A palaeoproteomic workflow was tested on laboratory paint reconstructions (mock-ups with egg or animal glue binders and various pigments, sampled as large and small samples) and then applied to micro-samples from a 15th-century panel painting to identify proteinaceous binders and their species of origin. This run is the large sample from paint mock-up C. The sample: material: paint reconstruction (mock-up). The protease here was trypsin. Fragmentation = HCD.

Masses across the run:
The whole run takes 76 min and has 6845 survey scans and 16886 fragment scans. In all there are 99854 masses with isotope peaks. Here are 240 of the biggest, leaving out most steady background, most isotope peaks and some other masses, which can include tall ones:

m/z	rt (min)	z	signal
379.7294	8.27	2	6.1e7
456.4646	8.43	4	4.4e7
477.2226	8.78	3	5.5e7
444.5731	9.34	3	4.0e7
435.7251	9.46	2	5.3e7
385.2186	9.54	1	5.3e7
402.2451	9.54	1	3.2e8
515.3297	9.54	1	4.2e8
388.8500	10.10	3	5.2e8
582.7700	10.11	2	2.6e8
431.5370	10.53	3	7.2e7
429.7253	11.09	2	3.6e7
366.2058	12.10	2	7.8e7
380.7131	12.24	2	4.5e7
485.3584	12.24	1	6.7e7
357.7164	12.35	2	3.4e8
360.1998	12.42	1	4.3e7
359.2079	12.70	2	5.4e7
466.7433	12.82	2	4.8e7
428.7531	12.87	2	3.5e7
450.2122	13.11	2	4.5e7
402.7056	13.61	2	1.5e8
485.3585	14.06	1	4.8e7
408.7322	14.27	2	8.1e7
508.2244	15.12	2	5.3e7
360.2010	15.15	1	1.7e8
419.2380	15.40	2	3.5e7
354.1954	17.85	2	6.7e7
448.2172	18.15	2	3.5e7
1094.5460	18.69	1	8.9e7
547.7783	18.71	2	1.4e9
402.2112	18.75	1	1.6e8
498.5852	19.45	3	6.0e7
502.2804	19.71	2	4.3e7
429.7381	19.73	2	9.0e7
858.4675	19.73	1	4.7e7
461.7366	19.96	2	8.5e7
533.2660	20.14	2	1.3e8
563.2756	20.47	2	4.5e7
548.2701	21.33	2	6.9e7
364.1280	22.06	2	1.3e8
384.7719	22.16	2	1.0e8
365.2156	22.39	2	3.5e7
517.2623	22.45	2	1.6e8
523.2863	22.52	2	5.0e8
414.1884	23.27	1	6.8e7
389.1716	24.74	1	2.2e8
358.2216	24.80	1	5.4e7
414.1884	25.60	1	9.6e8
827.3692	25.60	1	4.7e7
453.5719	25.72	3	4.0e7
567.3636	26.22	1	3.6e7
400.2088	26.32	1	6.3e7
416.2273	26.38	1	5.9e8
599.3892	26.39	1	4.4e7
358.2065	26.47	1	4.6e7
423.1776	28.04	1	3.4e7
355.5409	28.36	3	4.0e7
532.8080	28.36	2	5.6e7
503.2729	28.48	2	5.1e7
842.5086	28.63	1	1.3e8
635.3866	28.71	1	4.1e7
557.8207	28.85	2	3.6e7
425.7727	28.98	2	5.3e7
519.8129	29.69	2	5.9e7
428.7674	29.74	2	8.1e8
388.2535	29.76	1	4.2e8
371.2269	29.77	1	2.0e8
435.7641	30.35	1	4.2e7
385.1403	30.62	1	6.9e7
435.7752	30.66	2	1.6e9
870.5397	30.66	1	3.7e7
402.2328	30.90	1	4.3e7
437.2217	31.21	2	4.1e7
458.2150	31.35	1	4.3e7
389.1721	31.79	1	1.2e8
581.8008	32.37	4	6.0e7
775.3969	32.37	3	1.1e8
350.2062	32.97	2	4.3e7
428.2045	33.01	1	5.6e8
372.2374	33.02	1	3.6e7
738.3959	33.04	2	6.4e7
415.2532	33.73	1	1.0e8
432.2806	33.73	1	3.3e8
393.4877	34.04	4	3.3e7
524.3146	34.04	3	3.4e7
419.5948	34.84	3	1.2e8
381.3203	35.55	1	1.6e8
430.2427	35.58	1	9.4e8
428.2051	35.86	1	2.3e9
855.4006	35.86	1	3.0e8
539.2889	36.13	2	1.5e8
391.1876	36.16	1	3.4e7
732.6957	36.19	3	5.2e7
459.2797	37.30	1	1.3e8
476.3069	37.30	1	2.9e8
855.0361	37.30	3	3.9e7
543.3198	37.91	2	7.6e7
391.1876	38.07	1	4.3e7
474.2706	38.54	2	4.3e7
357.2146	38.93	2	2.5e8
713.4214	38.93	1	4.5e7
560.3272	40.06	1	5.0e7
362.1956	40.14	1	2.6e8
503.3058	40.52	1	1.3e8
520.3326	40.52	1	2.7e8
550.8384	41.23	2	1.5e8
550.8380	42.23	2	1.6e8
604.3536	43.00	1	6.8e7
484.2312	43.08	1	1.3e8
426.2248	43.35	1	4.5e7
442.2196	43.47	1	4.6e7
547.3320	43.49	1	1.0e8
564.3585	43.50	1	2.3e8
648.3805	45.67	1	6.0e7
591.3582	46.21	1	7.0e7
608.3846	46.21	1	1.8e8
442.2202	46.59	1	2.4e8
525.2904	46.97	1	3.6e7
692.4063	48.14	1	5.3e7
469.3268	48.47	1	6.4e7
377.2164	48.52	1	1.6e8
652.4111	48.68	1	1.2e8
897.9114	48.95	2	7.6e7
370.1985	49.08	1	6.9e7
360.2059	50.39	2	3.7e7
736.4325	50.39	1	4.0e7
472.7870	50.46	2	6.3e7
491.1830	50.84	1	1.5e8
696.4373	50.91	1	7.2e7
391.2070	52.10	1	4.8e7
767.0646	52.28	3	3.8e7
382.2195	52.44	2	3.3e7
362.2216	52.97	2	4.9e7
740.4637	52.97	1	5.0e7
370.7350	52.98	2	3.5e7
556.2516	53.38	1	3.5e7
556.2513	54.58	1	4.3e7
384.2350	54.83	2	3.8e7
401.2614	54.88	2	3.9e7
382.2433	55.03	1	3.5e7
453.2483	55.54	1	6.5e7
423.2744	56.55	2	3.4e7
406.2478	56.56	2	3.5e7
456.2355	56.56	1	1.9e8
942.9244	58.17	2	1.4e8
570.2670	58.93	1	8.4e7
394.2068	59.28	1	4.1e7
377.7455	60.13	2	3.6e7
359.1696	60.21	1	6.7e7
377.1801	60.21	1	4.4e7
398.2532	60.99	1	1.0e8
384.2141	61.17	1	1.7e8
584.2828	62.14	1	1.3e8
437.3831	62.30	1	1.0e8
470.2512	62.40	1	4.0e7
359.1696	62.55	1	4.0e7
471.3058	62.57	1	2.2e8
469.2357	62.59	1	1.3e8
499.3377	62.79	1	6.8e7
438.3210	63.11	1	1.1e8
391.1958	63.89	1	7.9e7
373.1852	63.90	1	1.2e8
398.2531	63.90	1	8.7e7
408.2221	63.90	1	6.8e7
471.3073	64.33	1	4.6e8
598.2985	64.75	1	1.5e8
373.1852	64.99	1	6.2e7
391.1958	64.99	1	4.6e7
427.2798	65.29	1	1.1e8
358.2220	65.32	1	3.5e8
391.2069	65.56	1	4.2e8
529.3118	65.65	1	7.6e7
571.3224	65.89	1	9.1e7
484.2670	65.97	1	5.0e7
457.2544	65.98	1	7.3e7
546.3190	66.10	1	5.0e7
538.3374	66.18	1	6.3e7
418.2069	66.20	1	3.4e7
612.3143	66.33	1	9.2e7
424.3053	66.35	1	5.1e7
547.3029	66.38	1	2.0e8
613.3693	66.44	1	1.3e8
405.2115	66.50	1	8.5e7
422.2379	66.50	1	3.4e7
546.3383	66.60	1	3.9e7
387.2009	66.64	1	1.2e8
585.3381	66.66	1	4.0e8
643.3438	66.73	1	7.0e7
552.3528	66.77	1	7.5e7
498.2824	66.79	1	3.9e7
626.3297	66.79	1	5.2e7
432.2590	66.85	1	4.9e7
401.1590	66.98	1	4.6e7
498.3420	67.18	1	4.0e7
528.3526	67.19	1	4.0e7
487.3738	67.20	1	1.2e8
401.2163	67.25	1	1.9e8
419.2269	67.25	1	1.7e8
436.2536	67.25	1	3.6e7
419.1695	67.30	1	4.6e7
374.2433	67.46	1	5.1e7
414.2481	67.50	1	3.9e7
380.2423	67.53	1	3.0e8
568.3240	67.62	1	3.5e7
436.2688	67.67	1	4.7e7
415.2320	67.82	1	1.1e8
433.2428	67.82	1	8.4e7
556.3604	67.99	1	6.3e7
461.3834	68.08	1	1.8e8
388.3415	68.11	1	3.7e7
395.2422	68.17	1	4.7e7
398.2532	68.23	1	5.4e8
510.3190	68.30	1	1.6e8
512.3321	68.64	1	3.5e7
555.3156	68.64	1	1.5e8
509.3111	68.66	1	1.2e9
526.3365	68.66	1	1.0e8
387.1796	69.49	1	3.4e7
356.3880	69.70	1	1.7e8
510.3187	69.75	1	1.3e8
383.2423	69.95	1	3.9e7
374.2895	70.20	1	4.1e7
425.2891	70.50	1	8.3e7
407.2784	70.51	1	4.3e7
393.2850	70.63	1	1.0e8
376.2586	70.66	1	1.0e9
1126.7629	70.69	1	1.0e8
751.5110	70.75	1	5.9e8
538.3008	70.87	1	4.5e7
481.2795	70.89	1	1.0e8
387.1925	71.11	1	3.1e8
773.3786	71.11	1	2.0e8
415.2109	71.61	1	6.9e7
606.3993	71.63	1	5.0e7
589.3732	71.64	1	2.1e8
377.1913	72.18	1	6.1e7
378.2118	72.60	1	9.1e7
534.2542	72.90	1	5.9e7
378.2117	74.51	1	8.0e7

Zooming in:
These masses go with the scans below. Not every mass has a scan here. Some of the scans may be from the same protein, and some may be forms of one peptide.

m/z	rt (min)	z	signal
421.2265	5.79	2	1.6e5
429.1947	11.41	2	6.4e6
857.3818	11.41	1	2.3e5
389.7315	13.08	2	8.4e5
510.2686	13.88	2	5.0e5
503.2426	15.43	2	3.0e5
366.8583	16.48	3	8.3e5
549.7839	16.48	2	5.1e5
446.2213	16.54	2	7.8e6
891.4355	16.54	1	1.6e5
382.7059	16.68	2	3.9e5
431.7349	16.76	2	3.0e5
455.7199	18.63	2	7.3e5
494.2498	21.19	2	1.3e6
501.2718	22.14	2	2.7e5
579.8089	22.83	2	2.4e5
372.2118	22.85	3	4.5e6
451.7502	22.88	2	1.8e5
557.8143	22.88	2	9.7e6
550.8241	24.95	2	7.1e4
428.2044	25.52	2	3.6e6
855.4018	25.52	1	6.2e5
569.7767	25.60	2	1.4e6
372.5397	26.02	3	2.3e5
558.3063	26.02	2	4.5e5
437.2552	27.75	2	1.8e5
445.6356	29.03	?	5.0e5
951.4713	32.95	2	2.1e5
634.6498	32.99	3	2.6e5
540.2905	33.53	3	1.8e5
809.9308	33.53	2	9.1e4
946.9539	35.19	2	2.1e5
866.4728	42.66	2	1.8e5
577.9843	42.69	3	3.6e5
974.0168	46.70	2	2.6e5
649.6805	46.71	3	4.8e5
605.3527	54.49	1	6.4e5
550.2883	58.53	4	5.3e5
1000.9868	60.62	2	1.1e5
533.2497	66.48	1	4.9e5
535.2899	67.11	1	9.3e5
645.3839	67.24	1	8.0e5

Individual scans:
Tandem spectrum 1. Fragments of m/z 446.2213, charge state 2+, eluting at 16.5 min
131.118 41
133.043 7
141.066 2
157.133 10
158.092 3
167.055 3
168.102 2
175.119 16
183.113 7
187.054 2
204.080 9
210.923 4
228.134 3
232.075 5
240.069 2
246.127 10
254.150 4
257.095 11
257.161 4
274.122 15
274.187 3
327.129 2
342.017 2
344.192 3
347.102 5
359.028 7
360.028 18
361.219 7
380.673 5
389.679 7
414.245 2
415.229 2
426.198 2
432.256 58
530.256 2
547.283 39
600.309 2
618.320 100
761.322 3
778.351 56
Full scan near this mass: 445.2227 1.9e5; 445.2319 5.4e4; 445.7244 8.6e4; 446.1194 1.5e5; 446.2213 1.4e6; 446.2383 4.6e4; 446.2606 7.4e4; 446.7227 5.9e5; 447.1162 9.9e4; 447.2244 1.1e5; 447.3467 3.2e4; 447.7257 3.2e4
Possible peptides:
1. LC[+57.0215]ADASVR (99%)
Protein: Vitellogenin-2 (VTG2, P02845, Gallus gallus)
Assigned peaks:
- 175.119: y1
- 274.187: y2
- 361.219: y3
- 432.256: y4
- 547.283: y5
- 618.320: y6
- 778.351: y7
- 389.679: y7(2+)
- 274.122: b2
- 158.092: y1-NH3
- 257.161: y2-NH3
- 344.192: y3-NH3
- 414.245: y4-H2O
- 415.229: y4-NH3
- 530.256: y5-NH3
- 600.309: y6-H2O
- 761.322: y7-NH3
- 380.673: y7-H2O(2+)
- 246.127: a2
- 204.080: internal C[+57.0215]A-CO
- 232.075: internal C[+57.0215]A
- 347.102: internal C[+57.0215]AD
- 133.043: imm(C(cam))

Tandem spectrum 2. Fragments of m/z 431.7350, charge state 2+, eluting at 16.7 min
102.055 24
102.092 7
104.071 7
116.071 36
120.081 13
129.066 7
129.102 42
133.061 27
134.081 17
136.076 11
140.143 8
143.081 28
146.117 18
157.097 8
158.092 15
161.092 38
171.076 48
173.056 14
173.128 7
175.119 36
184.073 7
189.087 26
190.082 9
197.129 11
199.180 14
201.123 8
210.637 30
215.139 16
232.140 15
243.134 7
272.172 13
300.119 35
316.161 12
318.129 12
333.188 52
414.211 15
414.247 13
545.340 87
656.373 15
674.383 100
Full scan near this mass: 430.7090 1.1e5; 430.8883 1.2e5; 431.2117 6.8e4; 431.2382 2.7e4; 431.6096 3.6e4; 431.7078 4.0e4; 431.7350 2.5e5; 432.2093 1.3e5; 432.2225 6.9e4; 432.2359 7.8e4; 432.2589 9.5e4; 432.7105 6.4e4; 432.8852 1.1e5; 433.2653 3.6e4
Possible peptides:
1. STELVTGR (98%)
Protein: Vitellogenin-2 (VTG2, P02845, Gallus gallus)
Assigned peaks:
- 175.119: y1
- 232.140: y2
- 333.188: y3
- 545.340: y5
- 674.383: y6
- 189.087: b2
- 318.129: b3
- 158.092: y1-NH3
- 316.161: y3-NH3
- 414.247: y4-H2O
- 656.373: y6-H2O
- 171.076: b2-H2O
- 300.119: b3-H2O
- 161.092: a2
- 173.128: internal VT-CO
- 201.123: internal VT
- 215.139: internal EL-CO
- 243.134: internal EL
- 102.055: imm(E)

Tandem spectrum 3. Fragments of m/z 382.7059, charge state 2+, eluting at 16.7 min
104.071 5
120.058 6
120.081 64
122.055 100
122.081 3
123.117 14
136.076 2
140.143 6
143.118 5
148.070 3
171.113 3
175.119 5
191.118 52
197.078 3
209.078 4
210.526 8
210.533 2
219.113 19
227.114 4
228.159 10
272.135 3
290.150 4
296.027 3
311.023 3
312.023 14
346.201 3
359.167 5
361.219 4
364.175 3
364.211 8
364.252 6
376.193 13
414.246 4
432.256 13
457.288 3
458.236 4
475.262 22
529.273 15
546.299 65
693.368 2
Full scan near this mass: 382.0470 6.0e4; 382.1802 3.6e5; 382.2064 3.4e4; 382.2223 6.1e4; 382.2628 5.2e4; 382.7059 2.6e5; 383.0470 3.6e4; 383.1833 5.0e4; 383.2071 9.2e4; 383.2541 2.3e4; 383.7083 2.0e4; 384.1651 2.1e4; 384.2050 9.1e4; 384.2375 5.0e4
Possible peptides:
1. AFAVSRN (95%)
Protein: Vitellogenin-2 (VTG2, P02845, Gallus gallus)
Assigned peaks:
- 376.193: y3
- 475.262: y4
- 546.299: y5
- 693.368: y6
- 219.113: b2
- 290.150: b3
- 359.167: y3-NH3
- 529.273: y5-NH3
- 458.236: b5-H2O
- 191.118: a2
- 143.118: internal AV-CO
- 171.113: internal AV
- 414.246: internal AVSR
- 120.081: imm(F)

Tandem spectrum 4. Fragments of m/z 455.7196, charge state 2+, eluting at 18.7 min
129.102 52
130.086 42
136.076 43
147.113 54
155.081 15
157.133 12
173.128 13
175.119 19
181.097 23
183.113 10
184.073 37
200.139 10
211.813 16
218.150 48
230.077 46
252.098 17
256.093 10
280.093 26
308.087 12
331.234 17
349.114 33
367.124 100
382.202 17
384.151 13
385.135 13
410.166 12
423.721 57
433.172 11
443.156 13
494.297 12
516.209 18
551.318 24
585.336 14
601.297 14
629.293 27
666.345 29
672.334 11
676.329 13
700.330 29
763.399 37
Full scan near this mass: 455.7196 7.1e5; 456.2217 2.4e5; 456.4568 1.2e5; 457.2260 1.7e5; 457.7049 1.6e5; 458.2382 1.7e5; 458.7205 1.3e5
Possible peptides:
1. M[+15.9949]PN[+0.9840]GYLAK (99%)
Protein: Vitellogenin-2 (VTG2, P02845, Gallus gallus)
Assigned peaks:
- 147.113: y1
- 218.150: y2
- 331.234: y3
- 494.297: y4
- 551.318: y5
- 666.345: y6
- 763.399: y7
- 382.202: y7(2+)
- 129.102: y1-H2O
- 130.086: y1-NH3
- 200.139: y2-H2O
- 181.097: b2-CH4SO
- 516.209: b5-CH4SO
- 629.293: b6-CH4SO
- 700.330: b7-CH4SO
- 423.721: p-CH4SO(2+)
- 433.172: internal PN[+0.9840]GY
- 136.076: imm(Y)

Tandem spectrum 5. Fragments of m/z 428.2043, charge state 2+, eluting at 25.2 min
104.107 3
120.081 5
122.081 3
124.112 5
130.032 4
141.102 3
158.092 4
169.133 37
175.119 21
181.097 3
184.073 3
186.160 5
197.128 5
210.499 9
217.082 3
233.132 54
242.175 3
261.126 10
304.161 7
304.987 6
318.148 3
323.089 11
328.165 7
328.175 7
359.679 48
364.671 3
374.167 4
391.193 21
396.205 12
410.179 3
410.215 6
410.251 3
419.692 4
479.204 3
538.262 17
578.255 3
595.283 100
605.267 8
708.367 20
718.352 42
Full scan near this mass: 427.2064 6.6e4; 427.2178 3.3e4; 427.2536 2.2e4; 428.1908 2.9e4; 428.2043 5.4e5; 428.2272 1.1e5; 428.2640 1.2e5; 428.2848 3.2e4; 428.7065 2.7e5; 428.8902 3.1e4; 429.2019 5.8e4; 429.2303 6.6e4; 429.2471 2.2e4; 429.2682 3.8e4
Possible peptides:
1. M[+15.9949]LGFSER (99%)
Protein: Vitellogenin-2 (VTG2, P02845, Gallus gallus)
Assigned peaks:
- 175.119: y1
- 304.161: y2
- 391.193: y3
- 538.262: y4
- 595.283: y5
- 708.367: y6
- 261.126: b2
- 318.148: b3
- 158.092: y1-NH3
- 374.167: y3-NH3
- 578.255: y5-NH3
- 197.128: b2-CH4SO
- 233.132: a2
- 396.205: p-CH4SO(2+)
- 419.692: p-NH3(2+)
- 217.082: internal SE
- 120.081: imm(F)

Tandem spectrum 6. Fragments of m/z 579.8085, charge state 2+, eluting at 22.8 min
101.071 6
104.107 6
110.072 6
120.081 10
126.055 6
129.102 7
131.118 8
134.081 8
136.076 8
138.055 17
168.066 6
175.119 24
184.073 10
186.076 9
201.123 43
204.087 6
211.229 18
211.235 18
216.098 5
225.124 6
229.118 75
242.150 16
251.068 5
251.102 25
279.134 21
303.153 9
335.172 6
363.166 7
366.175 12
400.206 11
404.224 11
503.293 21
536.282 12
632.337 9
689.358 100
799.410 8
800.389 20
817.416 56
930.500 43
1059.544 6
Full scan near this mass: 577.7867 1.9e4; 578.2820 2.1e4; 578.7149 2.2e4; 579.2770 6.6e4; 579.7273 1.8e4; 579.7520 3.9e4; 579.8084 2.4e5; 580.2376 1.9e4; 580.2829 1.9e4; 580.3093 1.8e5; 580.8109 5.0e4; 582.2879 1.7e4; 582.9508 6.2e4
Possible peptides:
1. VEIQGEVQTR (99%)
Protein: Vitellogenin-2 (VTG2, P02845, Gallus gallus)
Assigned peaks:
- 175.119: y1
- 404.224: y3
- 503.293: y4
- 632.337: y5
- 689.358: y6
- 817.416: y7
- 930.500: y8
- 1059.544: y9
- 229.118: b2
- 799.410: y7-H2O
- 800.389: y7-NH3
- 400.206: y7-H2O(2+)
- 201.123: a2
- 242.150: internal IQ
- 101.071: imm(Q)

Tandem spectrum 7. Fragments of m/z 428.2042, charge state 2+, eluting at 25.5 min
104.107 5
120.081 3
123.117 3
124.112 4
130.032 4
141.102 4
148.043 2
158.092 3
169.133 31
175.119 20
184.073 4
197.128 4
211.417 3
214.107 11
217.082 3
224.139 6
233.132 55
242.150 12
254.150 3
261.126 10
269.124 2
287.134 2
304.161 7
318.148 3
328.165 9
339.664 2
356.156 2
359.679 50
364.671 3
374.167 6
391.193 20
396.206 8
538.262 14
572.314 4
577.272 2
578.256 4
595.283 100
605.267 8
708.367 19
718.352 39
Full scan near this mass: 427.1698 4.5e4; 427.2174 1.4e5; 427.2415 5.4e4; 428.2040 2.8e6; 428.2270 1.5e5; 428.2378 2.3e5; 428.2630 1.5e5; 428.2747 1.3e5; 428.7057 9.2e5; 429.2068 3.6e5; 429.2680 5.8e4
Same precursor as scan 5 and at about the same time. Recurring here: scan 5's b2, b3, y1, y2, y3, y4, y5 and y6.
Possible peptides:
1. M[+15.9949]LGFSER (99%)
Protein: Vitellogenin-2 (VTG2, P02845, Gallus gallus)
Assigned peaks:
- 175.119: y1
- 304.161: y2
- 391.193: y3
- 538.262: y4
- 595.283: y5
- 708.367: y6
- 261.126: b2
- 318.148: b3
- 158.092: y1-NH3
- 287.134: y2-NH3
- 374.167: y3-NH3
- 577.272: y5-H2O
- 578.256: y5-NH3
- 197.128: b2-CH4SO
- 254.150: b3-CH4SO
- 233.132: a2
- 396.206: p-CH4SO(2+)
- 217.082: internal SE
- 120.081: imm(F)

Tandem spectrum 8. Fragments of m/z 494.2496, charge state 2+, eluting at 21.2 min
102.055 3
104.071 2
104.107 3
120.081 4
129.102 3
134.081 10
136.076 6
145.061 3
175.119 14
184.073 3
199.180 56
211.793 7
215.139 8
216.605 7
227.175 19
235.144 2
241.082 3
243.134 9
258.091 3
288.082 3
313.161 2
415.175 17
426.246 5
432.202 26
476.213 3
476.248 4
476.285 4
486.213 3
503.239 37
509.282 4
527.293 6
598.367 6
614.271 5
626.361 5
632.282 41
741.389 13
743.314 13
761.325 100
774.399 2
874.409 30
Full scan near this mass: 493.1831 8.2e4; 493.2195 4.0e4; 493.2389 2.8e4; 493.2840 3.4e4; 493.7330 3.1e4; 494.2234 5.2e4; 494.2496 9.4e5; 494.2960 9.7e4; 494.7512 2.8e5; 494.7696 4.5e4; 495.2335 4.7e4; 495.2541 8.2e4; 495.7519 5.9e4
Possible peptides:
1. ILEEAPC[+57.0215]R (99%)
Protein: Vitellogenin-2 (VTG2, P02845, Gallus gallus)
Assigned peaks:
- 175.119: y1
- 432.202: y3
- 503.239: y4
- 632.282: y5
- 761.325: y6
- 874.409: y7
- 227.175: b2
- 415.175: y3-NH3
- 486.213: y4-NH3
- 614.271: y5-H2O
- 743.314: y6-H2O
- 199.180: a2
- 215.139: internal LE-CO
- 243.134: internal LE
- 258.091: internal PC[+57.0215]
- 102.055: imm(E)

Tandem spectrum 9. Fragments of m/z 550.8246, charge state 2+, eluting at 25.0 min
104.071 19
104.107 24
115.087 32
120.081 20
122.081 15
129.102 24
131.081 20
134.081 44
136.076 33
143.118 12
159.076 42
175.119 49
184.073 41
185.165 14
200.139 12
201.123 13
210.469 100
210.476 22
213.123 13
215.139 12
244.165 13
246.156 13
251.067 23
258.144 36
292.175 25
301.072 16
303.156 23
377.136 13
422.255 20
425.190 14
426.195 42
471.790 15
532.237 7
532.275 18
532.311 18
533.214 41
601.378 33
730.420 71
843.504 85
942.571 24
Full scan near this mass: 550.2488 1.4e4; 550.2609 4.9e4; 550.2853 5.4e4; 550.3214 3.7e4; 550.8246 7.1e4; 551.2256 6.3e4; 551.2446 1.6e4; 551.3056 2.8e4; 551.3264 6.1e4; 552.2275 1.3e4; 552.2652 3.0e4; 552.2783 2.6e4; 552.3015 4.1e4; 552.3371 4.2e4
Possible peptides:
1. SAVLENLKAR (99%)
Protein: Vitellogenin-2 (VTG2, P02845, Gallus gallus)
Assigned peaks:
- 175.119: y1
- 246.156: y2
- 601.378: y5
- 730.420: y6
- 843.504: y7
- 422.255: y7(2+)
- 942.571: y8
- 471.790: y8(2+)
- 159.076: b2
- 258.144: b3
- 131.081: a2

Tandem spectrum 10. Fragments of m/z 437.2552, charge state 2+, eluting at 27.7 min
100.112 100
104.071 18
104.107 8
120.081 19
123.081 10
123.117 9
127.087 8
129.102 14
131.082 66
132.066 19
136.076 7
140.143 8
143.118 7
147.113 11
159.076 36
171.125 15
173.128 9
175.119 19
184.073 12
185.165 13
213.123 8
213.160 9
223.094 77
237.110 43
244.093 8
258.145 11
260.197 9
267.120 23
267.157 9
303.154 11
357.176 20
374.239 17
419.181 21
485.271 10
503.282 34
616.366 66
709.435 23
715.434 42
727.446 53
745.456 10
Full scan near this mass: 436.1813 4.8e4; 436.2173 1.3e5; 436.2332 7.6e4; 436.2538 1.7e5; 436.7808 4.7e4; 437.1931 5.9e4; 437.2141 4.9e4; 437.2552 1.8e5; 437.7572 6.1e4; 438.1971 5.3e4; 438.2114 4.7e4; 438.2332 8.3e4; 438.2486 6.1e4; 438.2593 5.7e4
Against scan 9, this peptide measures about 227.14 Da lighter. Recurring here: that scan's b2 and b3. Moved by the same mass: that scan's y5 to 374.239 (y3 here), y6 to 503.282 (y4 here), y7 to 616.366 (y5 here), y8 to 715.434 (y6 here).
Possible peptides:
1. SAVLENLK (99%)
Protein: Vitellogenin-2 (VTG2, P02845, Gallus gallus)
Assigned peaks:
- 147.113: y1
- 260.197: y2
- 374.239: y3
- 503.282: y4
- 616.366: y5
- 715.434: y6
- 159.076: b2
- 258.145: b3
- 129.102: y1-H2O
- 485.271: y4-H2O
- 131.082: a2
- 357.176: internal LEN

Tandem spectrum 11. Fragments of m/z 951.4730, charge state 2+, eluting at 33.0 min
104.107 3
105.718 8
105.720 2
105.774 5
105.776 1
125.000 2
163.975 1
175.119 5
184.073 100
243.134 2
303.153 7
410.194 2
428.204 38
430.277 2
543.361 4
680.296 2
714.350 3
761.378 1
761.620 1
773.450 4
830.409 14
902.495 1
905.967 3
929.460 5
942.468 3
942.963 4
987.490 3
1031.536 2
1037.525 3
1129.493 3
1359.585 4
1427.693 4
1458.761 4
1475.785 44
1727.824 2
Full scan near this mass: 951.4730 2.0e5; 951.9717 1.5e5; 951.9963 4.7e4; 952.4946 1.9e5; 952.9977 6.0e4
Possible peptides:
1. IETNPC[+57.0215]REETEIVVGR (90%)
Protein: Vitellogenin-2 (VTG2, P02845, Gallus gallus)
Assigned peaks:
- 175.119: y1
- 430.277: y4
- 543.361: y5
- 773.450: y7
- 902.495: y8
- 1031.536: y9
- 830.409: y14(2+)
- 243.134: b2
- 1129.493: b9
- 1359.585: b11
- 680.296: b11(2+)
- 1727.824: b15
- 1427.693: y12-NH3
- 714.350: y12-NH3(2+)
- 942.468: p-H2O(2+)
- 942.963: p-NH3(2+)

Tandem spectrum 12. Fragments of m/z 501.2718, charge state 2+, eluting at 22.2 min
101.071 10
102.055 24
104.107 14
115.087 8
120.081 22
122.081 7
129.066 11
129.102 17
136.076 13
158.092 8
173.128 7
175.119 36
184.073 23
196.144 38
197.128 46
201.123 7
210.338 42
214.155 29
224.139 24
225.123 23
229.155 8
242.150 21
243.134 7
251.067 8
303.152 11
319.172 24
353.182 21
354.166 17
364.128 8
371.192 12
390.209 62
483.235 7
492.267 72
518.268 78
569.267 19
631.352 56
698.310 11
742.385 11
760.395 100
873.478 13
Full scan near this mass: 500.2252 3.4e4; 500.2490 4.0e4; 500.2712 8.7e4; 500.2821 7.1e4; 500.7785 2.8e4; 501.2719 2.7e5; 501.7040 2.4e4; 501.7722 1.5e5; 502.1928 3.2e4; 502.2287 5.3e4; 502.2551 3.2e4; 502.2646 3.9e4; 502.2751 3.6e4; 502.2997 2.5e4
Possible peptides:
1. QLEIQAGSR (99%)
Protein: Vitellogenin-2 (VTG2, P02845, Gallus gallus)
Assigned peaks:
- 175.119: y1
- 319.172: y3
- 390.209: y4
- 518.268: y5
- 631.352: y6
- 760.395: y7
- 873.478: y8
- 242.150: b2
- 371.192: b3
- 158.092: y1-NH3
- 742.385: y7-H2O
- 224.139: b2-H2O
- 225.123: b2-NH3
- 353.182: b3-H2O
- 354.166: b3-NH3
- 101.071: a1
- 214.155: a2
- 492.267: p-H2O(2+)
- 129.066: internal AG
- 243.134: internal LE
- 102.055: imm(E)

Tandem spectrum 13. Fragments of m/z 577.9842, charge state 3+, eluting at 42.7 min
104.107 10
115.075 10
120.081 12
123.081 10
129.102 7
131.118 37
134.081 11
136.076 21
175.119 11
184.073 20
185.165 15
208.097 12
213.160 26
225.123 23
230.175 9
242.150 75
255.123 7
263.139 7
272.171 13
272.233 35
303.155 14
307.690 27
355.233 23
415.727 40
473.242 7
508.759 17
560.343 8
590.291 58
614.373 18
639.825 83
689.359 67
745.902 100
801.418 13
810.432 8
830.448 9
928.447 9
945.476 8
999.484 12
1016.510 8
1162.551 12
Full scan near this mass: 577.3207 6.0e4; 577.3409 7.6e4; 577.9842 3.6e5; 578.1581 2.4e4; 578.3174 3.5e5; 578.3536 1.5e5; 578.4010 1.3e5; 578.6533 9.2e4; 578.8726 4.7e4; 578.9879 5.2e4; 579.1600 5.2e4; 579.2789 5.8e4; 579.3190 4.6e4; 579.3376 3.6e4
Possible peptides:
1. LQLVVYADTDSVRPR (99%)
Protein: Vitellogenin-2 (VTG2, P02845, Gallus gallus)
Assigned peaks:
- 175.119: y1
- 272.171: y2
- 614.373: y5
- 307.690: y5(2+)
- 830.448: y7
- 415.727: y7(2+)
- 945.476: y8
- 473.242: y8(2+)
- 1016.510: y9
- 508.759: y9(2+)
- 590.291: y10(2+)
- 639.825: y11(2+)
- 689.359: y12(2+)
- 745.902: y13(2+)
- 242.150: b2
- 355.233: b3
- 928.447: y8-NH3
- 999.484: y9-NH3
- 1162.551: y10-NH3
- 801.418: y14-NH3(2+)
- 225.123: b2-NH3
- 185.165: internal LV-CO
- 213.160: internal LV
- 263.139: internal VY
- 136.076: imm(Y)

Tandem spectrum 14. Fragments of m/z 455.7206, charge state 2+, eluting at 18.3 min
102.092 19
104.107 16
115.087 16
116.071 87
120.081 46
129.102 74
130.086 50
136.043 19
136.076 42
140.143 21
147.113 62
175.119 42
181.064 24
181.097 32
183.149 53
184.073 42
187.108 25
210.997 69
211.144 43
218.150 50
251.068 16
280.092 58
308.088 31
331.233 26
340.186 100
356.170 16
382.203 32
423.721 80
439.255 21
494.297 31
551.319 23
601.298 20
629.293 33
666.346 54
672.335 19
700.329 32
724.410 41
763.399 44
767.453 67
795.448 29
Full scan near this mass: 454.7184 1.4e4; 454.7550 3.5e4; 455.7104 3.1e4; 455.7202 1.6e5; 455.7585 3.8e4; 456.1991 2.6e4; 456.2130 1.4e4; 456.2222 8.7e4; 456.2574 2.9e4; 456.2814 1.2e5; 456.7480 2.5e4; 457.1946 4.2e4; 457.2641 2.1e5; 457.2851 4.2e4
The same precursor as scan 4 and at about the same time. Shared peaks include that scan's y1, y2, y3, y4, y5, y6, y7 and y7(2+).
Possible peptides:
1. M[+15.9949]PN[+0.9840]GYLAK (99%)
Protein: Vitellogenin-2 (VTG2, P02845, Gallus gallus)
Assigned peaks:
- 147.113: y1
- 218.150: y2
- 331.233: y3
- 494.297: y4
- 551.319: y5
- 666.346: y6
- 763.399: y7
- 382.203: y7(2+)
- 129.102: y1-H2O
- 130.086: y1-NH3
- 181.097: b2-CH4SO
- 629.293: b6-CH4SO
- 700.329: b7-CH4SO
- 423.721: p-CH4SO(2+)
- 136.076: imm(Y)

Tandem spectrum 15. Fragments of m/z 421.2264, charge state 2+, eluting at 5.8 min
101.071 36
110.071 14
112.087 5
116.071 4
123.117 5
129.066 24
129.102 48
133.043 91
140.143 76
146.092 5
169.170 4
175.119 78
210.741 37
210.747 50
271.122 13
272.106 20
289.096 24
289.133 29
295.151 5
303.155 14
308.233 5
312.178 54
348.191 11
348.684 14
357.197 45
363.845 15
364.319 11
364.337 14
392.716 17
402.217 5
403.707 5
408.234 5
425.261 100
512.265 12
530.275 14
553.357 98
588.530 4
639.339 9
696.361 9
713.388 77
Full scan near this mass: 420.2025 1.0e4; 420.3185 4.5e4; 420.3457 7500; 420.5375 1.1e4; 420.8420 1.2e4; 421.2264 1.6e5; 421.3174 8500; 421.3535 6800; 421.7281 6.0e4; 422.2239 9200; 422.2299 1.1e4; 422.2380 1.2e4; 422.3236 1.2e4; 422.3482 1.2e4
Possible peptides:
1. GAC[+57.0215]KLHR (99%)
Protein: Vitellogenin-2 (VTG2, P02845, Gallus gallus)
Assigned peaks:
- 175.119: y1
- 312.178: y2
- 425.261: y3
- 553.357: y4
- 713.388: y5
- 357.197: y5(2+)
- 392.716: y6(2+)
- 129.066: b2
- 289.096: b3
- 530.275: b5
- 295.151: y2-NH3
- 408.234: y3-NH3
- 696.361: y5-NH3
- 348.684: y5-NH3(2+)
- 512.265: b5-H2O
- 101.071: a2
- 289.133: internal C[+57.0215]K
- 402.217: internal C[+57.0215]KL
- 110.071: imm(H)
- 112.087: imm(R-NH3)
- 133.043: imm(C(cam))

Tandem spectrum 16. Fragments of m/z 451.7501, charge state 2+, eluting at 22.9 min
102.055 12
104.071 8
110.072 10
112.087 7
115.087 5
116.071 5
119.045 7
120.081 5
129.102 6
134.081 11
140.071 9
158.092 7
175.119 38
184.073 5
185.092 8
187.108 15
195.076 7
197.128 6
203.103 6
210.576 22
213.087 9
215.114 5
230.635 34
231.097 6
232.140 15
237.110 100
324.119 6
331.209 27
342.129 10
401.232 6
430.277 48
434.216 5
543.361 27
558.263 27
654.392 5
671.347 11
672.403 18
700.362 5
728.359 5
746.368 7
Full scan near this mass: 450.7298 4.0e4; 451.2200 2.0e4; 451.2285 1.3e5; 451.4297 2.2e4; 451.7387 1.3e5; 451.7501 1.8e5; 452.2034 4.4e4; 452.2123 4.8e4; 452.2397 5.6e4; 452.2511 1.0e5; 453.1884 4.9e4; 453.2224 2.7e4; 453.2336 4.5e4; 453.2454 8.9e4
Compared with scan 11, this peptide measures about 999.45 Da lighter. The peaks in common include scan 11's y1, y4 and y5.
Possible peptides:
1. ETEIVVGR (99%)
Protein: Vitellogenin-2 (VTG2, P02845, Gallus gallus)
Assigned peaks:
- 175.119: y1
- 232.140: y2
- 331.209: y3
- 430.277: y4
- 543.361: y5
- 672.403: y6
- 231.097: b2
- 158.092: y1-NH3
- 215.114: y2-NH3
- 654.392: y6-H2O
- 213.087: b2-H2O
- 342.129: b3-H2O
- 102.055: a1
- 203.103: a2
- 112.087: imm(R-NH3)

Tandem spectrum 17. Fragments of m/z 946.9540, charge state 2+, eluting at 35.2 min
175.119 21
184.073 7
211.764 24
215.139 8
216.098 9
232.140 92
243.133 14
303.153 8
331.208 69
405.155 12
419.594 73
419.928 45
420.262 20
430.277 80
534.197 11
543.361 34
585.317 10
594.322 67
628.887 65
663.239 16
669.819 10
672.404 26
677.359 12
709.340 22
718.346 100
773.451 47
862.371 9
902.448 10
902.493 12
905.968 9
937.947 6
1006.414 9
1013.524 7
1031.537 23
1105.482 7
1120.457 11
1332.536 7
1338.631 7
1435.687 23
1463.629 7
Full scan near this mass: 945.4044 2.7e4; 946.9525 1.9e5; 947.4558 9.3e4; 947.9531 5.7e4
Relative to scan 11, this peptide measures about 9.04 Da lighter. Recurring here: that scan's b2, y1, y4, y5, y7, y8 and y9. Moved by the same mass: scan 11's b9 to 1120.457.
Possible peptides:
1. IETNPC[+47.9847]REETEIVVGR (85%)
Protein: Vitellogenin-2 (VTG2, P02845, Gallus gallus)
Assigned peaks:
- 175.119: y1
- 232.140: y2
- 331.208: y3
- 430.277: y4
- 543.361: y5
- 672.404: y6
- 773.451: y7
- 902.493: y8
- 1031.537: y9
- 594.322: y10(2+)
- 1338.631: y11
- 669.819: y11(2+)
- 1435.687: y12
- 718.346: y12(2+)
- 243.133: b2
- 862.371: b7
- 1120.457: b9
- 1463.629: b12
- 1013.524: y9-H2O
- 585.317: y10-H2O(2+)
- 709.340: y12-H2O(2+)
- 1332.536: b11-H2O
- 215.139: a2
- 937.947: p-H2O(2+)
- 216.098: internal TN
- 405.155: internal PC[+47.9847]R
- 534.197: internal PC[+47.9847]RE
- 663.239: internal PC[+47.9847]REE

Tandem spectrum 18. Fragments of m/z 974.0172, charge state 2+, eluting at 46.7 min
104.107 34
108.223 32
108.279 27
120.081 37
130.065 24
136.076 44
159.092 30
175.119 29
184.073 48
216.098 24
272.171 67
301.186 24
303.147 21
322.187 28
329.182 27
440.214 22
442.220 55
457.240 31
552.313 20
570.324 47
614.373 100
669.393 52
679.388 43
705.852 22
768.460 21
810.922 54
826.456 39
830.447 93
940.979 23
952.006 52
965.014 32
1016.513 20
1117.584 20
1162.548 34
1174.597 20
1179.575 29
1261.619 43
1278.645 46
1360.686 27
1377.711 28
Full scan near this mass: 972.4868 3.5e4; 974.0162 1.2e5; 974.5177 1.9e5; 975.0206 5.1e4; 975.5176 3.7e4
Against scan 13, the neutral mass is about 215.09 Da heavier. Shared peaks include scan 13's y1, y2, y5, y7 and y9. Shifted by that mass: that scan's b2 to 457.240 (b5 here), b3 to 570.324 (b6 here).
Possible peptides:
1. TGGLQLVVYADTDSVRPR (99%)
Protein: Vitellogenin-2 (VTG2, P02845, Gallus gallus)
Assigned peaks:
- 175.119: y1
- 272.171: y2
- 614.373: y5
- 830.447: y7
- 1016.513: y9
- 1179.575: y10
- 1278.645: y11
- 1377.711: y12
- 216.098: b3
- 329.182: b4
- 457.240: b5
- 570.324: b6
- 669.393: b7
- 768.460: b8
- 1117.584: b11
- 1162.548: y10-NH3
- 1261.619: y11-NH3
- 1360.686: y12-NH3
- 440.214: b5-NH3
- 552.313: b6-H2O
- 301.186: a4
- 965.014: p-H2O(2+)
- 136.076: imm(Y)

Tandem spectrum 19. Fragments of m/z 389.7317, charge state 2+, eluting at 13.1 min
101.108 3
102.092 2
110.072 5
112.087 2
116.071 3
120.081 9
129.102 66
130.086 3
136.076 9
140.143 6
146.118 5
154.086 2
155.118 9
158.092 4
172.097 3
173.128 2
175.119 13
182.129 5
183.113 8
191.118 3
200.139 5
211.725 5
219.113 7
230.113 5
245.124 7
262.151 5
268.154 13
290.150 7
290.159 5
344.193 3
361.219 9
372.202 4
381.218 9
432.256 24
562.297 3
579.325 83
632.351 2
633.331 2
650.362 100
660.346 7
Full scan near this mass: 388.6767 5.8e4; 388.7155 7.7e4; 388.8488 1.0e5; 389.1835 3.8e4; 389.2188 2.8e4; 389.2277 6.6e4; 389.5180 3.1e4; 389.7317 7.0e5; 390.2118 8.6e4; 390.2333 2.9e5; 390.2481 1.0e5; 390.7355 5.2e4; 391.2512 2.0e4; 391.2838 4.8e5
Possible peptides:
1. KAFAVSR (99%)
Protein: Vitellogenin-2 (VTG2, P02845, Gallus gallus)
Assigned peaks:
- 175.119: y1
- 262.151: y2
- 361.219: y3
- 432.256: y4
- 579.325: y5
- 650.362: y6
- 200.139: b2
- 158.092: y1-NH3
- 245.124: y2-NH3
- 344.193: y3-NH3
- 562.297: y5-NH3
- 632.351: y6-H2O
- 633.331: y6-NH3
- 182.129: b2-H2O
- 183.113: b2-NH3
- 101.108: a1
- 381.218: p-NH3(2+)
- 191.118: internal AF-CO
- 219.113: internal AF
- 290.150: internal AFA
- 112.087: imm(R-NH3)
- 120.081: imm(F)

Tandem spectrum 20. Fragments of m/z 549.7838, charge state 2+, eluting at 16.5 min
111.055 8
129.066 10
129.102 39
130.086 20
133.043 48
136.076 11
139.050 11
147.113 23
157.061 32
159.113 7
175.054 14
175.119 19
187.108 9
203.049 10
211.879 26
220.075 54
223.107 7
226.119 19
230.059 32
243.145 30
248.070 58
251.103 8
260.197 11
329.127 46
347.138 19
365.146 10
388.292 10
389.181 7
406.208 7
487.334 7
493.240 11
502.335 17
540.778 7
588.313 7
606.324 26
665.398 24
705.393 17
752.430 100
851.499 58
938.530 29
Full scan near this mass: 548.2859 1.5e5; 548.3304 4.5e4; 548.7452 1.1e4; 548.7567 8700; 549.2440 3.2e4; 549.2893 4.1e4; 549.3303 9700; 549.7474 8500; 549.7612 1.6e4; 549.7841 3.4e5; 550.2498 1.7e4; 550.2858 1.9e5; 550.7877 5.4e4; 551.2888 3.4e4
Possible peptides:
1. C[+57.0215]SVSYNKIK (99%)
Protein: Vitellogenin-2 (VTG2, P02845, Gallus gallus)
Assigned peaks:
- 147.113: y1
- 260.197: y2
- 388.292: y3
- 502.335: y4
- 665.398: y5
- 752.430: y6
- 851.499: y7
- 938.530: y8
- 248.070: b2
- 347.138: b3
- 129.102: y1-H2O
- 130.086: y1-NH3
- 230.059: b2-H2O
- 329.127: b3-H2O
- 133.043: a1
- 220.075: a2
- 540.778: p-H2O(2+)
- 159.113: internal SV-CO
- 187.108: internal SV
- 223.107: internal SY-CO
- 243.145: internal NK
- 251.103: internal SY
- 365.146: internal SYN
- 406.208: internal YNK
- 493.240: internal SYNK
- 136.076: imm(Y)

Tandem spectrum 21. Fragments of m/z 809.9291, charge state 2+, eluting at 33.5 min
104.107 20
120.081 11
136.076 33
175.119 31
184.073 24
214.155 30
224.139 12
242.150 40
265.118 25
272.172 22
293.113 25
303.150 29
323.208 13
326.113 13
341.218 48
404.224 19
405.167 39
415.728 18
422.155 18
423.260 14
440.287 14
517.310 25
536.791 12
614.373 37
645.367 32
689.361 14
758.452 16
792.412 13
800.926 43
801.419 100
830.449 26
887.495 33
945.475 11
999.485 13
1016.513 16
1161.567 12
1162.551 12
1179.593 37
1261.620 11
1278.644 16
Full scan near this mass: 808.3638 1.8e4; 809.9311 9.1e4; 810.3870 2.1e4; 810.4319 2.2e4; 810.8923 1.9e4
Relative to scan 13, this peptide measures about 113.09 Da lighter. The peaks in common include scan 13's y1, y2, y5, y7, y7(2+), y8, y9 and y12(2+). Shifted by that mass: scan 13's b3 to 242.150 (b2 here).
Possible peptides:
1. QLVVYADTDSVRPR (99%)
Protein: Vitellogenin-2 (VTG2, P02845, Gallus gallus)
Assigned peaks:
- 175.119: y1
- 272.172: y2
- 614.373: y5
- 830.449: y7
- 415.728: y7(2+)
- 945.475: y8
- 1016.513: y9
- 1278.644: y11
- 689.361: y12(2+)
- 242.150: b2
- 341.218: b3
- 440.287: b4
- 999.485: y9-NH3
- 1161.567: y10-H2O
- 1162.551: y10-NH3
- 1261.620: y11-NH3
- 224.139: b2-H2O
- 323.208: b3-H2O
- 423.260: b4-NH3
- 214.155: a2
- 800.926: p-H2O(2+)
- 801.419: p-NH3(2+)
- 136.076: imm(Y)

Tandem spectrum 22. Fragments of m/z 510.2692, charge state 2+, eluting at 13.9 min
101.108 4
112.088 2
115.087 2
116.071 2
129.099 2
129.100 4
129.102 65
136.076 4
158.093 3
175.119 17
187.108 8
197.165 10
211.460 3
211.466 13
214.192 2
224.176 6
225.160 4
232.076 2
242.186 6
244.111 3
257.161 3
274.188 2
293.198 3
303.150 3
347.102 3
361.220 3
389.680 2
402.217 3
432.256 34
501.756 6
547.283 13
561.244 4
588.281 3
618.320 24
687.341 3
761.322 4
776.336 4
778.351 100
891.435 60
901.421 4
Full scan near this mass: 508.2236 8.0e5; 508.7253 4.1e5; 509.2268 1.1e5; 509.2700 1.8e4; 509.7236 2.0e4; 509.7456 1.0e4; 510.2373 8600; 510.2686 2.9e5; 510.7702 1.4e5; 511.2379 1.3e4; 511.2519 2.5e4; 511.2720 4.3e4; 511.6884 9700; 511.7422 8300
Relative to scan 1, this peptide measures about 128.10 Da heavier. The peaks in common include that scan's y1, y2, y3, y4, y5, y6, y7 and y7(2+). Shifted by that mass: that scan's b2 to 402.217 (b3 here).
Possible peptides:
1. KLC[+57.0215]ADASVR (99%)
Protein: Vitellogenin-2 (VTG2, P02845, Gallus gallus)
Assigned peaks:
- 175.119: y1
- 274.188: y2
- 361.220: y3
- 432.256: y4
- 547.283: y5
- 618.320: y6
- 778.351: y7
- 389.680: y7(2+)
- 891.435: y8
- 242.186: b2
- 402.217: b3
- 588.281: b5
- 158.093: y1-NH3
- 257.161: y2-NH3
- 761.322: y7-NH3
- 224.176: b2-H2O
- 225.160: b2-NH3
- 101.108: a1
- 214.192: a2
- 501.756: p-NH3(2+)
- 187.108: internal SV
- 232.076: internal C[+57.0215]A
- 347.102: internal C[+57.0215]AD
- 112.088: imm(R-NH3)

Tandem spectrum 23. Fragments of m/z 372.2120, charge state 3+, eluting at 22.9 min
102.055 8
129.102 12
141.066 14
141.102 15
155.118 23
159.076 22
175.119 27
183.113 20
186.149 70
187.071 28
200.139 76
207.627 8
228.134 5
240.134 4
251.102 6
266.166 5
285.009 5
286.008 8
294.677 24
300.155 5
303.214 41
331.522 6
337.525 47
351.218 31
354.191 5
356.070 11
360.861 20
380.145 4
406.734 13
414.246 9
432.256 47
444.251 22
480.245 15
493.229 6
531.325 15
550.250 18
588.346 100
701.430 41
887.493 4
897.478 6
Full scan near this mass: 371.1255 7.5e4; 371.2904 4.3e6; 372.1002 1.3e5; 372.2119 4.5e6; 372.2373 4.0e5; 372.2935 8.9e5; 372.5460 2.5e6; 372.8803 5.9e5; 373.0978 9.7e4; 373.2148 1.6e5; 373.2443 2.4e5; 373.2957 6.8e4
Possible peptides:
1. NIGELGVEKR (99%)
Protein: Vitellogenin-2 (VTG2, P02845, Gallus gallus)
Assigned peaks:
- 175.119: y1
- 303.214: y2
- 432.256: y3
- 531.325: y4
- 266.166: y4(2+)
- 588.346: y5
- 294.677: y5(2+)
- 701.430: y6
- 351.218: y6(2+)
- 887.493: y8
- 444.251: y8(2+)
- 228.134: b2
- 414.246: y3-H2O
- 207.627: y3-H2O(2+)
- 406.734: y7-H2O(2+)
- 200.139: a2
- 159.076: internal GE-CO
- 187.071: internal GE
- 300.155: internal IGE
- 102.055: imm(E)

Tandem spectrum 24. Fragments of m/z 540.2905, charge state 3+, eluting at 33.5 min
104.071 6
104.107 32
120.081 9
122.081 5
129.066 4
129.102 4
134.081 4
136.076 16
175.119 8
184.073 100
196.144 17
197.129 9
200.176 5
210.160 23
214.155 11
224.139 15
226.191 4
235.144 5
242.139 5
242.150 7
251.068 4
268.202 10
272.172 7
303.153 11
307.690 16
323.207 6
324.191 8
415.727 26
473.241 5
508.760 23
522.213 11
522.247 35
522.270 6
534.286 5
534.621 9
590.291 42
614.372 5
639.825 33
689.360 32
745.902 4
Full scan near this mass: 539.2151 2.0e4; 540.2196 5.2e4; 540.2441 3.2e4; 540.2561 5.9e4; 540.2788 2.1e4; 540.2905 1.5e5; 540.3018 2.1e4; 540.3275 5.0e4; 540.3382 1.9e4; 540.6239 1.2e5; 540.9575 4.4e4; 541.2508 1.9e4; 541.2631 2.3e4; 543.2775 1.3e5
Same neutral mass as scan 21, at another charge and at about the same time. Shared peaks include scan 21's b2, y1, y2, y5, y7(2+) and y12(2+).
Possible peptides:
1. QLVVYADTDSVRPR (99%)
Protein: Vitellogenin-2 (VTG2, P02845, Gallus gallus)
Assigned peaks:
- 175.119: y1
- 272.172: y2
- 614.372: y5
- 307.690: y5(2+)
- 415.727: y7(2+)
- 473.241: y8(2+)
- 508.760: y9(2+)
- 590.291: y10(2+)
- 639.825: y11(2+)
- 689.360: y12(2+)
- 745.902: y13(2+)
- 242.150: b2
- 224.139: b2-H2O
- 323.207: b3-H2O
- 324.191: b3-NH3
- 214.155: a2
- 534.286: p-H2O(3+)
- 136.076: imm(Y)

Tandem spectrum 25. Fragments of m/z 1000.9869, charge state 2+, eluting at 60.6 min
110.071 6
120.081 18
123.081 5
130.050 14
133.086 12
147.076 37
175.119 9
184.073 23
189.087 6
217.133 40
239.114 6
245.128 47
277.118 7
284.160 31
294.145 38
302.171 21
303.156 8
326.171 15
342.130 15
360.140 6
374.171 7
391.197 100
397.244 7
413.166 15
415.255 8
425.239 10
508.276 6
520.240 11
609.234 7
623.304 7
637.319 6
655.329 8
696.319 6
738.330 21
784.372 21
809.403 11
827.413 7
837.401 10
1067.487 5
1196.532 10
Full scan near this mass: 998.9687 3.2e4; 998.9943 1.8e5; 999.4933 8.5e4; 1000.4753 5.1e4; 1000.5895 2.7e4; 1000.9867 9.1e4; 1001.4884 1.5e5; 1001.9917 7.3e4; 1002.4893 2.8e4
Possible peptides:
1. TSILPEDAPLDVTEEPFQ (90%)
Protein: Vitellogenin-2 (VTG2, P02845, Gallus gallus)
Assigned peaks:
- 147.076: y1
- 294.145: y2
- 391.197: y3
- 520.240: y4
- 189.087: b2
- 302.171: b3
- 415.255: b4
- 827.413: b8
- 130.050: y1-NH3
- 277.118: y2-NH3
- 374.171: y3-NH3
- 284.160: b3-H2O
- 397.244: b4-H2O
- 809.403: b8-H2O
- 217.133: internal PF-CO
- 245.128: internal PF
- 326.171: internal PLD
- 342.130: internal PED
- 360.140: internal TEE
- 413.166: internal PEDA
- 425.239: internal PLDV
- 623.304: internal PEDAPL
- 655.329: internal PLDVTE
- 120.081: imm(F)

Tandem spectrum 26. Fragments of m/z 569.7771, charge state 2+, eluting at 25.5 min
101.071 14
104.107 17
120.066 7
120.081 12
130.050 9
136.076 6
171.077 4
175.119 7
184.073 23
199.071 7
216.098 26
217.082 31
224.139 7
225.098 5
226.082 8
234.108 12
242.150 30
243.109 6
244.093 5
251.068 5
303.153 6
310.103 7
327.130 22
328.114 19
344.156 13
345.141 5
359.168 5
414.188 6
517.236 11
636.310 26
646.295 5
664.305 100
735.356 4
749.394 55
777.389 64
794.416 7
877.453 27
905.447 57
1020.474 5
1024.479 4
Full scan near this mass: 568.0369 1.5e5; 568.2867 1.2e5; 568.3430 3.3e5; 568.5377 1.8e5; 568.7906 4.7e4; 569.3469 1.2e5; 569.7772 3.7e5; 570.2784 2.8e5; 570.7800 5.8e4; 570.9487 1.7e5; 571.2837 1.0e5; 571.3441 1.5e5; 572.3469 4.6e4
Possible peptides:
1. SRDASFIQNT (99%)
Protein: Vitellogenin-2 (VTG2, P02845, Gallus gallus)
Assigned peaks:
- 120.066: y1
- 234.108: y2
- 359.168: b3
- 517.236: b5
- 664.305: b6
- 777.389: b7
- 905.447: b8
- 216.098: y2-H2O
- 217.082: y2-NH3
- 344.156: y3-H2O
- 345.141: y3-NH3
- 646.295: b6-H2O
- 636.310: a6
- 749.394: a7
- 877.453: a8
- 242.150: internal IQ
- 243.109: internal QN
- 101.071: imm(Q)
- 120.081: imm(F)

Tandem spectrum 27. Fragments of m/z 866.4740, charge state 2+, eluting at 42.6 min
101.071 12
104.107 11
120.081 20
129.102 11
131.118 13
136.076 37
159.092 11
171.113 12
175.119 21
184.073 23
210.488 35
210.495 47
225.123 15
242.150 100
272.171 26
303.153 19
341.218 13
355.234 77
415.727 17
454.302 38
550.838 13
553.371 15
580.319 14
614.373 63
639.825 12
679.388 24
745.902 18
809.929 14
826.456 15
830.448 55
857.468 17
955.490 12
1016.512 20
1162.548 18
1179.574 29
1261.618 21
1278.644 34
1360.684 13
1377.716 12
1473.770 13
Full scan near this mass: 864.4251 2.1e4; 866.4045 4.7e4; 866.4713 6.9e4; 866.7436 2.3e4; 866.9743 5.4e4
Same neutral mass as scan 13, in a different charge state and at about the same time. Recurring here: scan 13's y1, y2, y5, y7, y7(2+), y9, y11(2+) and y13(2+).
Possible peptides:
1. LQLVVYADTDSVRPR (99%)
Protein: Vitellogenin-2 (VTG2, P02845, Gallus gallus)
Assigned peaks:
- 175.119: y1
- 272.171: y2
- 614.373: y5
- 830.448: y7
- 415.727: y7(2+)
- 1016.512: y9
- 1179.574: y10
- 1278.644: y11
- 639.825: y11(2+)
- 1377.716: y12
- 745.902: y13(2+)
- 809.929: y14(2+)
- 242.150: b2
- 355.234: b3
- 454.302: b4
- 553.371: b5
- 1162.548: y10-NH3
- 1261.618: y11-NH3
- 1360.684: y12-NH3
- 1473.770: y13-NH3
- 225.123: b2-NH3
- 857.468: p-H2O(2+)
- 341.218: internal QLV
- 101.071: imm(Q)
- 136.076: imm(Y)

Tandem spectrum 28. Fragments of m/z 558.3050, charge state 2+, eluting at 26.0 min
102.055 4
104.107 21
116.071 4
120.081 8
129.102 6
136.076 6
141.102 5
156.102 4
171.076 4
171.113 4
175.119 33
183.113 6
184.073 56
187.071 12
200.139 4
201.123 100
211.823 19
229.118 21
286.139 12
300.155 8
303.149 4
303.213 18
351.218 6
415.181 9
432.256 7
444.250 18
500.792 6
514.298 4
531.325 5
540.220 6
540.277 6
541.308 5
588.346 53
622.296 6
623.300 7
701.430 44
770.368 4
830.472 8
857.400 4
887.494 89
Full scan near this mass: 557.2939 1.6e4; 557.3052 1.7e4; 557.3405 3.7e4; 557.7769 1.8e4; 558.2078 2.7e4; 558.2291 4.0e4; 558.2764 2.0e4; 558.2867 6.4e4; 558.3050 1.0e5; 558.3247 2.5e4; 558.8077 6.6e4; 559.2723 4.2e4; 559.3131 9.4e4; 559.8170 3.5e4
Relative to scan 23, the neutral mass is about 0.98 Da heavier. Shared peaks include that scan's y2, y3, y4, y5, y6, y6(2+), y8 and y8(2+). Moved by the same mass: that scan's b2 to 229.118.
Possible peptides:
1. N[+0.9840]IGELGVEKR (99%)
Protein: Vitellogenin-2 (VTG2, P02845, Gallus gallus)
Assigned peaks:
- 175.119: y1
- 303.213: y2
- 432.256: y3
- 531.325: y4
- 588.346: y5
- 701.430: y6
- 351.218: y6(2+)
- 830.472: y7
- 887.494: y8
- 444.250: y8(2+)
- 500.792: y9(2+)
- 229.118: b2
- 286.139: b3
- 415.181: b4
- 514.298: y4-NH3
- 201.123: a2
- 171.113: internal IG
- 187.071: internal GE
- 300.155: internal IGE
- 102.055: imm(E)

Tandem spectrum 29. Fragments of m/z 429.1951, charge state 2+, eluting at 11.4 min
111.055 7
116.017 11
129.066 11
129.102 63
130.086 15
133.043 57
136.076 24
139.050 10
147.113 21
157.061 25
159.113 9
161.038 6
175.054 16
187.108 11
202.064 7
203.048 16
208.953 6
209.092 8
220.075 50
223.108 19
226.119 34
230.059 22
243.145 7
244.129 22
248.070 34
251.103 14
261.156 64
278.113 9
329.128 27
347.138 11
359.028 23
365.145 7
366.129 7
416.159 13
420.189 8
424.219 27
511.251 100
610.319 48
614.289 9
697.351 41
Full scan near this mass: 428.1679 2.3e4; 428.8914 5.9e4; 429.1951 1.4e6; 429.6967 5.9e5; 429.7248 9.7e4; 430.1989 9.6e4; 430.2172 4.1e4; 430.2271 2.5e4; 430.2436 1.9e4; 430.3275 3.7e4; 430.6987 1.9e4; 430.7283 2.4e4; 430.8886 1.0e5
Compared with scan 20, the neutral mass is about 241.18 Da lighter. The peaks in common include that scan's b2, b3 and y1. Moved by the same mass: scan 20's y4 to 261.156 (y2 here), y5 to 424.219 (y3 here), y6 to 511.251 (y4 here), y7 to 610.319 (y5 here), y8 to 697.351 (y6 here).
Possible peptides:
1. C[+57.0215]SVSYNK (99%)
Protein: Vitellogenin-2 (VTG2, P02845, Gallus gallus)
Assigned peaks:
- 147.113: y1
- 261.156: y2
- 424.219: y3
- 511.251: y4
- 610.319: y5
- 697.351: y6
- 248.070: b2
- 347.138: b3
- 129.102: y1-H2O
- 130.086: y1-NH3
- 243.145: y2-H2O
- 244.129: y2-NH3
- 230.059: b2-H2O
- 329.128: b3-H2O
- 416.159: b4-H2O
- 133.043: a1
- 220.075: a2
- 420.189: p-H2O(2+)
- 159.113: internal SV-CO
- 187.108: internal SV
- 223.108: internal SY-CO
- 251.103: internal SY
- 278.113: internal YN
- 365.145: internal SYN
- 136.076: imm(Y)

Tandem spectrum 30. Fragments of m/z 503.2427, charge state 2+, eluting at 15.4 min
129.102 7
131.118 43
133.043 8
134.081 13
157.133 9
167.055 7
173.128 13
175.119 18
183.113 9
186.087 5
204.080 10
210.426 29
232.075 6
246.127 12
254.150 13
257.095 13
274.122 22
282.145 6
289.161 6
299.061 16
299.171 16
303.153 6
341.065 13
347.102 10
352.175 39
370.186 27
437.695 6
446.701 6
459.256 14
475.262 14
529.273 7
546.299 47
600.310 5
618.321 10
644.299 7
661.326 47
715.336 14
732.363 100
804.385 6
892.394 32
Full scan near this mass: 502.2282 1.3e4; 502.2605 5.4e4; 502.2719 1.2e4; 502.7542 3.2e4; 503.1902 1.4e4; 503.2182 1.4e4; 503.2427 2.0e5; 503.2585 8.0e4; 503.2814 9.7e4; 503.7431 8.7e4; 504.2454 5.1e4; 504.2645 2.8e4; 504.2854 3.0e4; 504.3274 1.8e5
Compared with scan 1, this peptide measures about 114.04 Da heavier. Recurring here: scan 1's b2. Moved by the same mass: that scan's y1 to 289.161 (y2 here), y3 to 475.262 (y4 here), y4 to 546.299 (y5 here), y5 to 661.326 (y6 here), y6 to 732.363 (y7 here).
Possible peptides:
1. LC[+57.0215]ADASVRN (99%)
Protein: Vitellogenin-2 (VTG2, P02845, Gallus gallus)
Assigned peaks:
- 289.161: y2
- 475.262: y4
- 546.299: y5
- 661.326: y6
- 732.363: y7
- 892.394: y8
- 446.701: y8(2+)
- 274.122: b2
- 529.273: y5-NH3
- 644.299: y6-NH3
- 715.336: y7-NH3
- 437.695: y8-H2O(2+)
- 246.127: a2
- 204.080: internal C[+57.0215]A-CO
- 232.075: internal C[+57.0215]A
- 347.102: internal C[+57.0215]AD
- 133.043: imm(C(cam))

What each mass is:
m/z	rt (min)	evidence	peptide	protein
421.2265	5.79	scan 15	GAC[+57.0215]KLHR	VTG2
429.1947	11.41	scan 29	C[+57.0215]SVSYNK	VTG2
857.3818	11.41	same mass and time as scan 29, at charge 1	C[+57.0215]SVSYNK	VTG2
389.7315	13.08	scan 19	KAFAVSR	VTG2
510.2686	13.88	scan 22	KLC[+57.0215]ADASVR	VTG2
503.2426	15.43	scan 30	LC[+57.0215]ADASVRN	VTG2
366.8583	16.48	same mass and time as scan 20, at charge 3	C[+57.0215]SVSYNKIK	VTG2
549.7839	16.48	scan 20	C[+57.0215]SVSYNKIK	VTG2
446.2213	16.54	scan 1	LC[+57.0215]ADASVR	VTG2
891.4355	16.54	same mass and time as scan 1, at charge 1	LC[+57.0215]ADASVR	VTG2
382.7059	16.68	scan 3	AFAVSRN	VTG2
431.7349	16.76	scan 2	STELVTGR	VTG2
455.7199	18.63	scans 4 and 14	M[+15.9949]PN[+0.9840]GYLAK	VTG2
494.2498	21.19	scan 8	ILEEAPC[+57.0215]R	VTG2
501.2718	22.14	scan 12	QLEIQAGSR	VTG2
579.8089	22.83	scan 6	VEIQGEVQTR	VTG2
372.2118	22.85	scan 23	NIGELGVEKR	VTG2
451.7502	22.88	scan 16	ETEIVVGR	VTG2
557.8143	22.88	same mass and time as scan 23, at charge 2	NIGELGVEKR	VTG2
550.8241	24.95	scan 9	SAVLENLKAR	VTG2
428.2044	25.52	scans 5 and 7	M[+15.9949]LGFSER	VTG2
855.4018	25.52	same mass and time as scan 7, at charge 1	M[+15.9949]LGFSER	VTG2
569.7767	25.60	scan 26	SRDASFIQNT	VTG2
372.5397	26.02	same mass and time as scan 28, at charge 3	N[+0.9840]IGELGVEKR	VTG2
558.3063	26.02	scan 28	N[+0.9840]IGELGVEKR	VTG2
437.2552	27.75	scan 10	SAVLENLK	VTG2
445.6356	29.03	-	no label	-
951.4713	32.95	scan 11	IETNPC[+57.0215]REETEIVVGR	VTG2
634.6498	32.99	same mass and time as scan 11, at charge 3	IETNPC[+57.0215]REETEIVVGR	VTG2
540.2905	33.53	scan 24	QLVVYADTDSVRPR	VTG2
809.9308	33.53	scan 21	QLVVYADTDSVRPR	VTG2
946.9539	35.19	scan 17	IETNPC[+47.9847]REETEIVVGR	VTG2
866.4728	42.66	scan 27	LQLVVYADTDSVRPR	VTG2
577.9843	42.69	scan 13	LQLVVYADTDSVRPR	VTG2
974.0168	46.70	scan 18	TGGLQLVVYADTDSVRPR	VTG2
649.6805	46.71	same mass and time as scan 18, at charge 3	TGGLQLVVYADTDSVRPR	VTG2
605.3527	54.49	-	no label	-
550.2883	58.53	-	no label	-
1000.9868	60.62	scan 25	TSILPEDAPLDVTEEPFQ	VTG2
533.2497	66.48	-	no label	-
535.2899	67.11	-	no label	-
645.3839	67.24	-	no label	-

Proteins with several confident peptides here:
- Scans 1, 2, 3, 4, 5, 6, 7, 8, 9, 10, 11, 12, 13, 14, 15, 16, 17, 18, 19, 20, 21, 22, 23, 24, 25, 26, 27, 28, 29 and 30: 24 peptides of Vitellogenin-2 (VTG2, P02845, Gallus gallus). These scans cover residues 868-877, 895-910, 912-946, 1006-1015, 1043-1051, 1393-1410, 1425-1434, 1454-1461, 1498-1504, 1571-1589, 1732-1739 and 1749-1763 of its 1850 residues.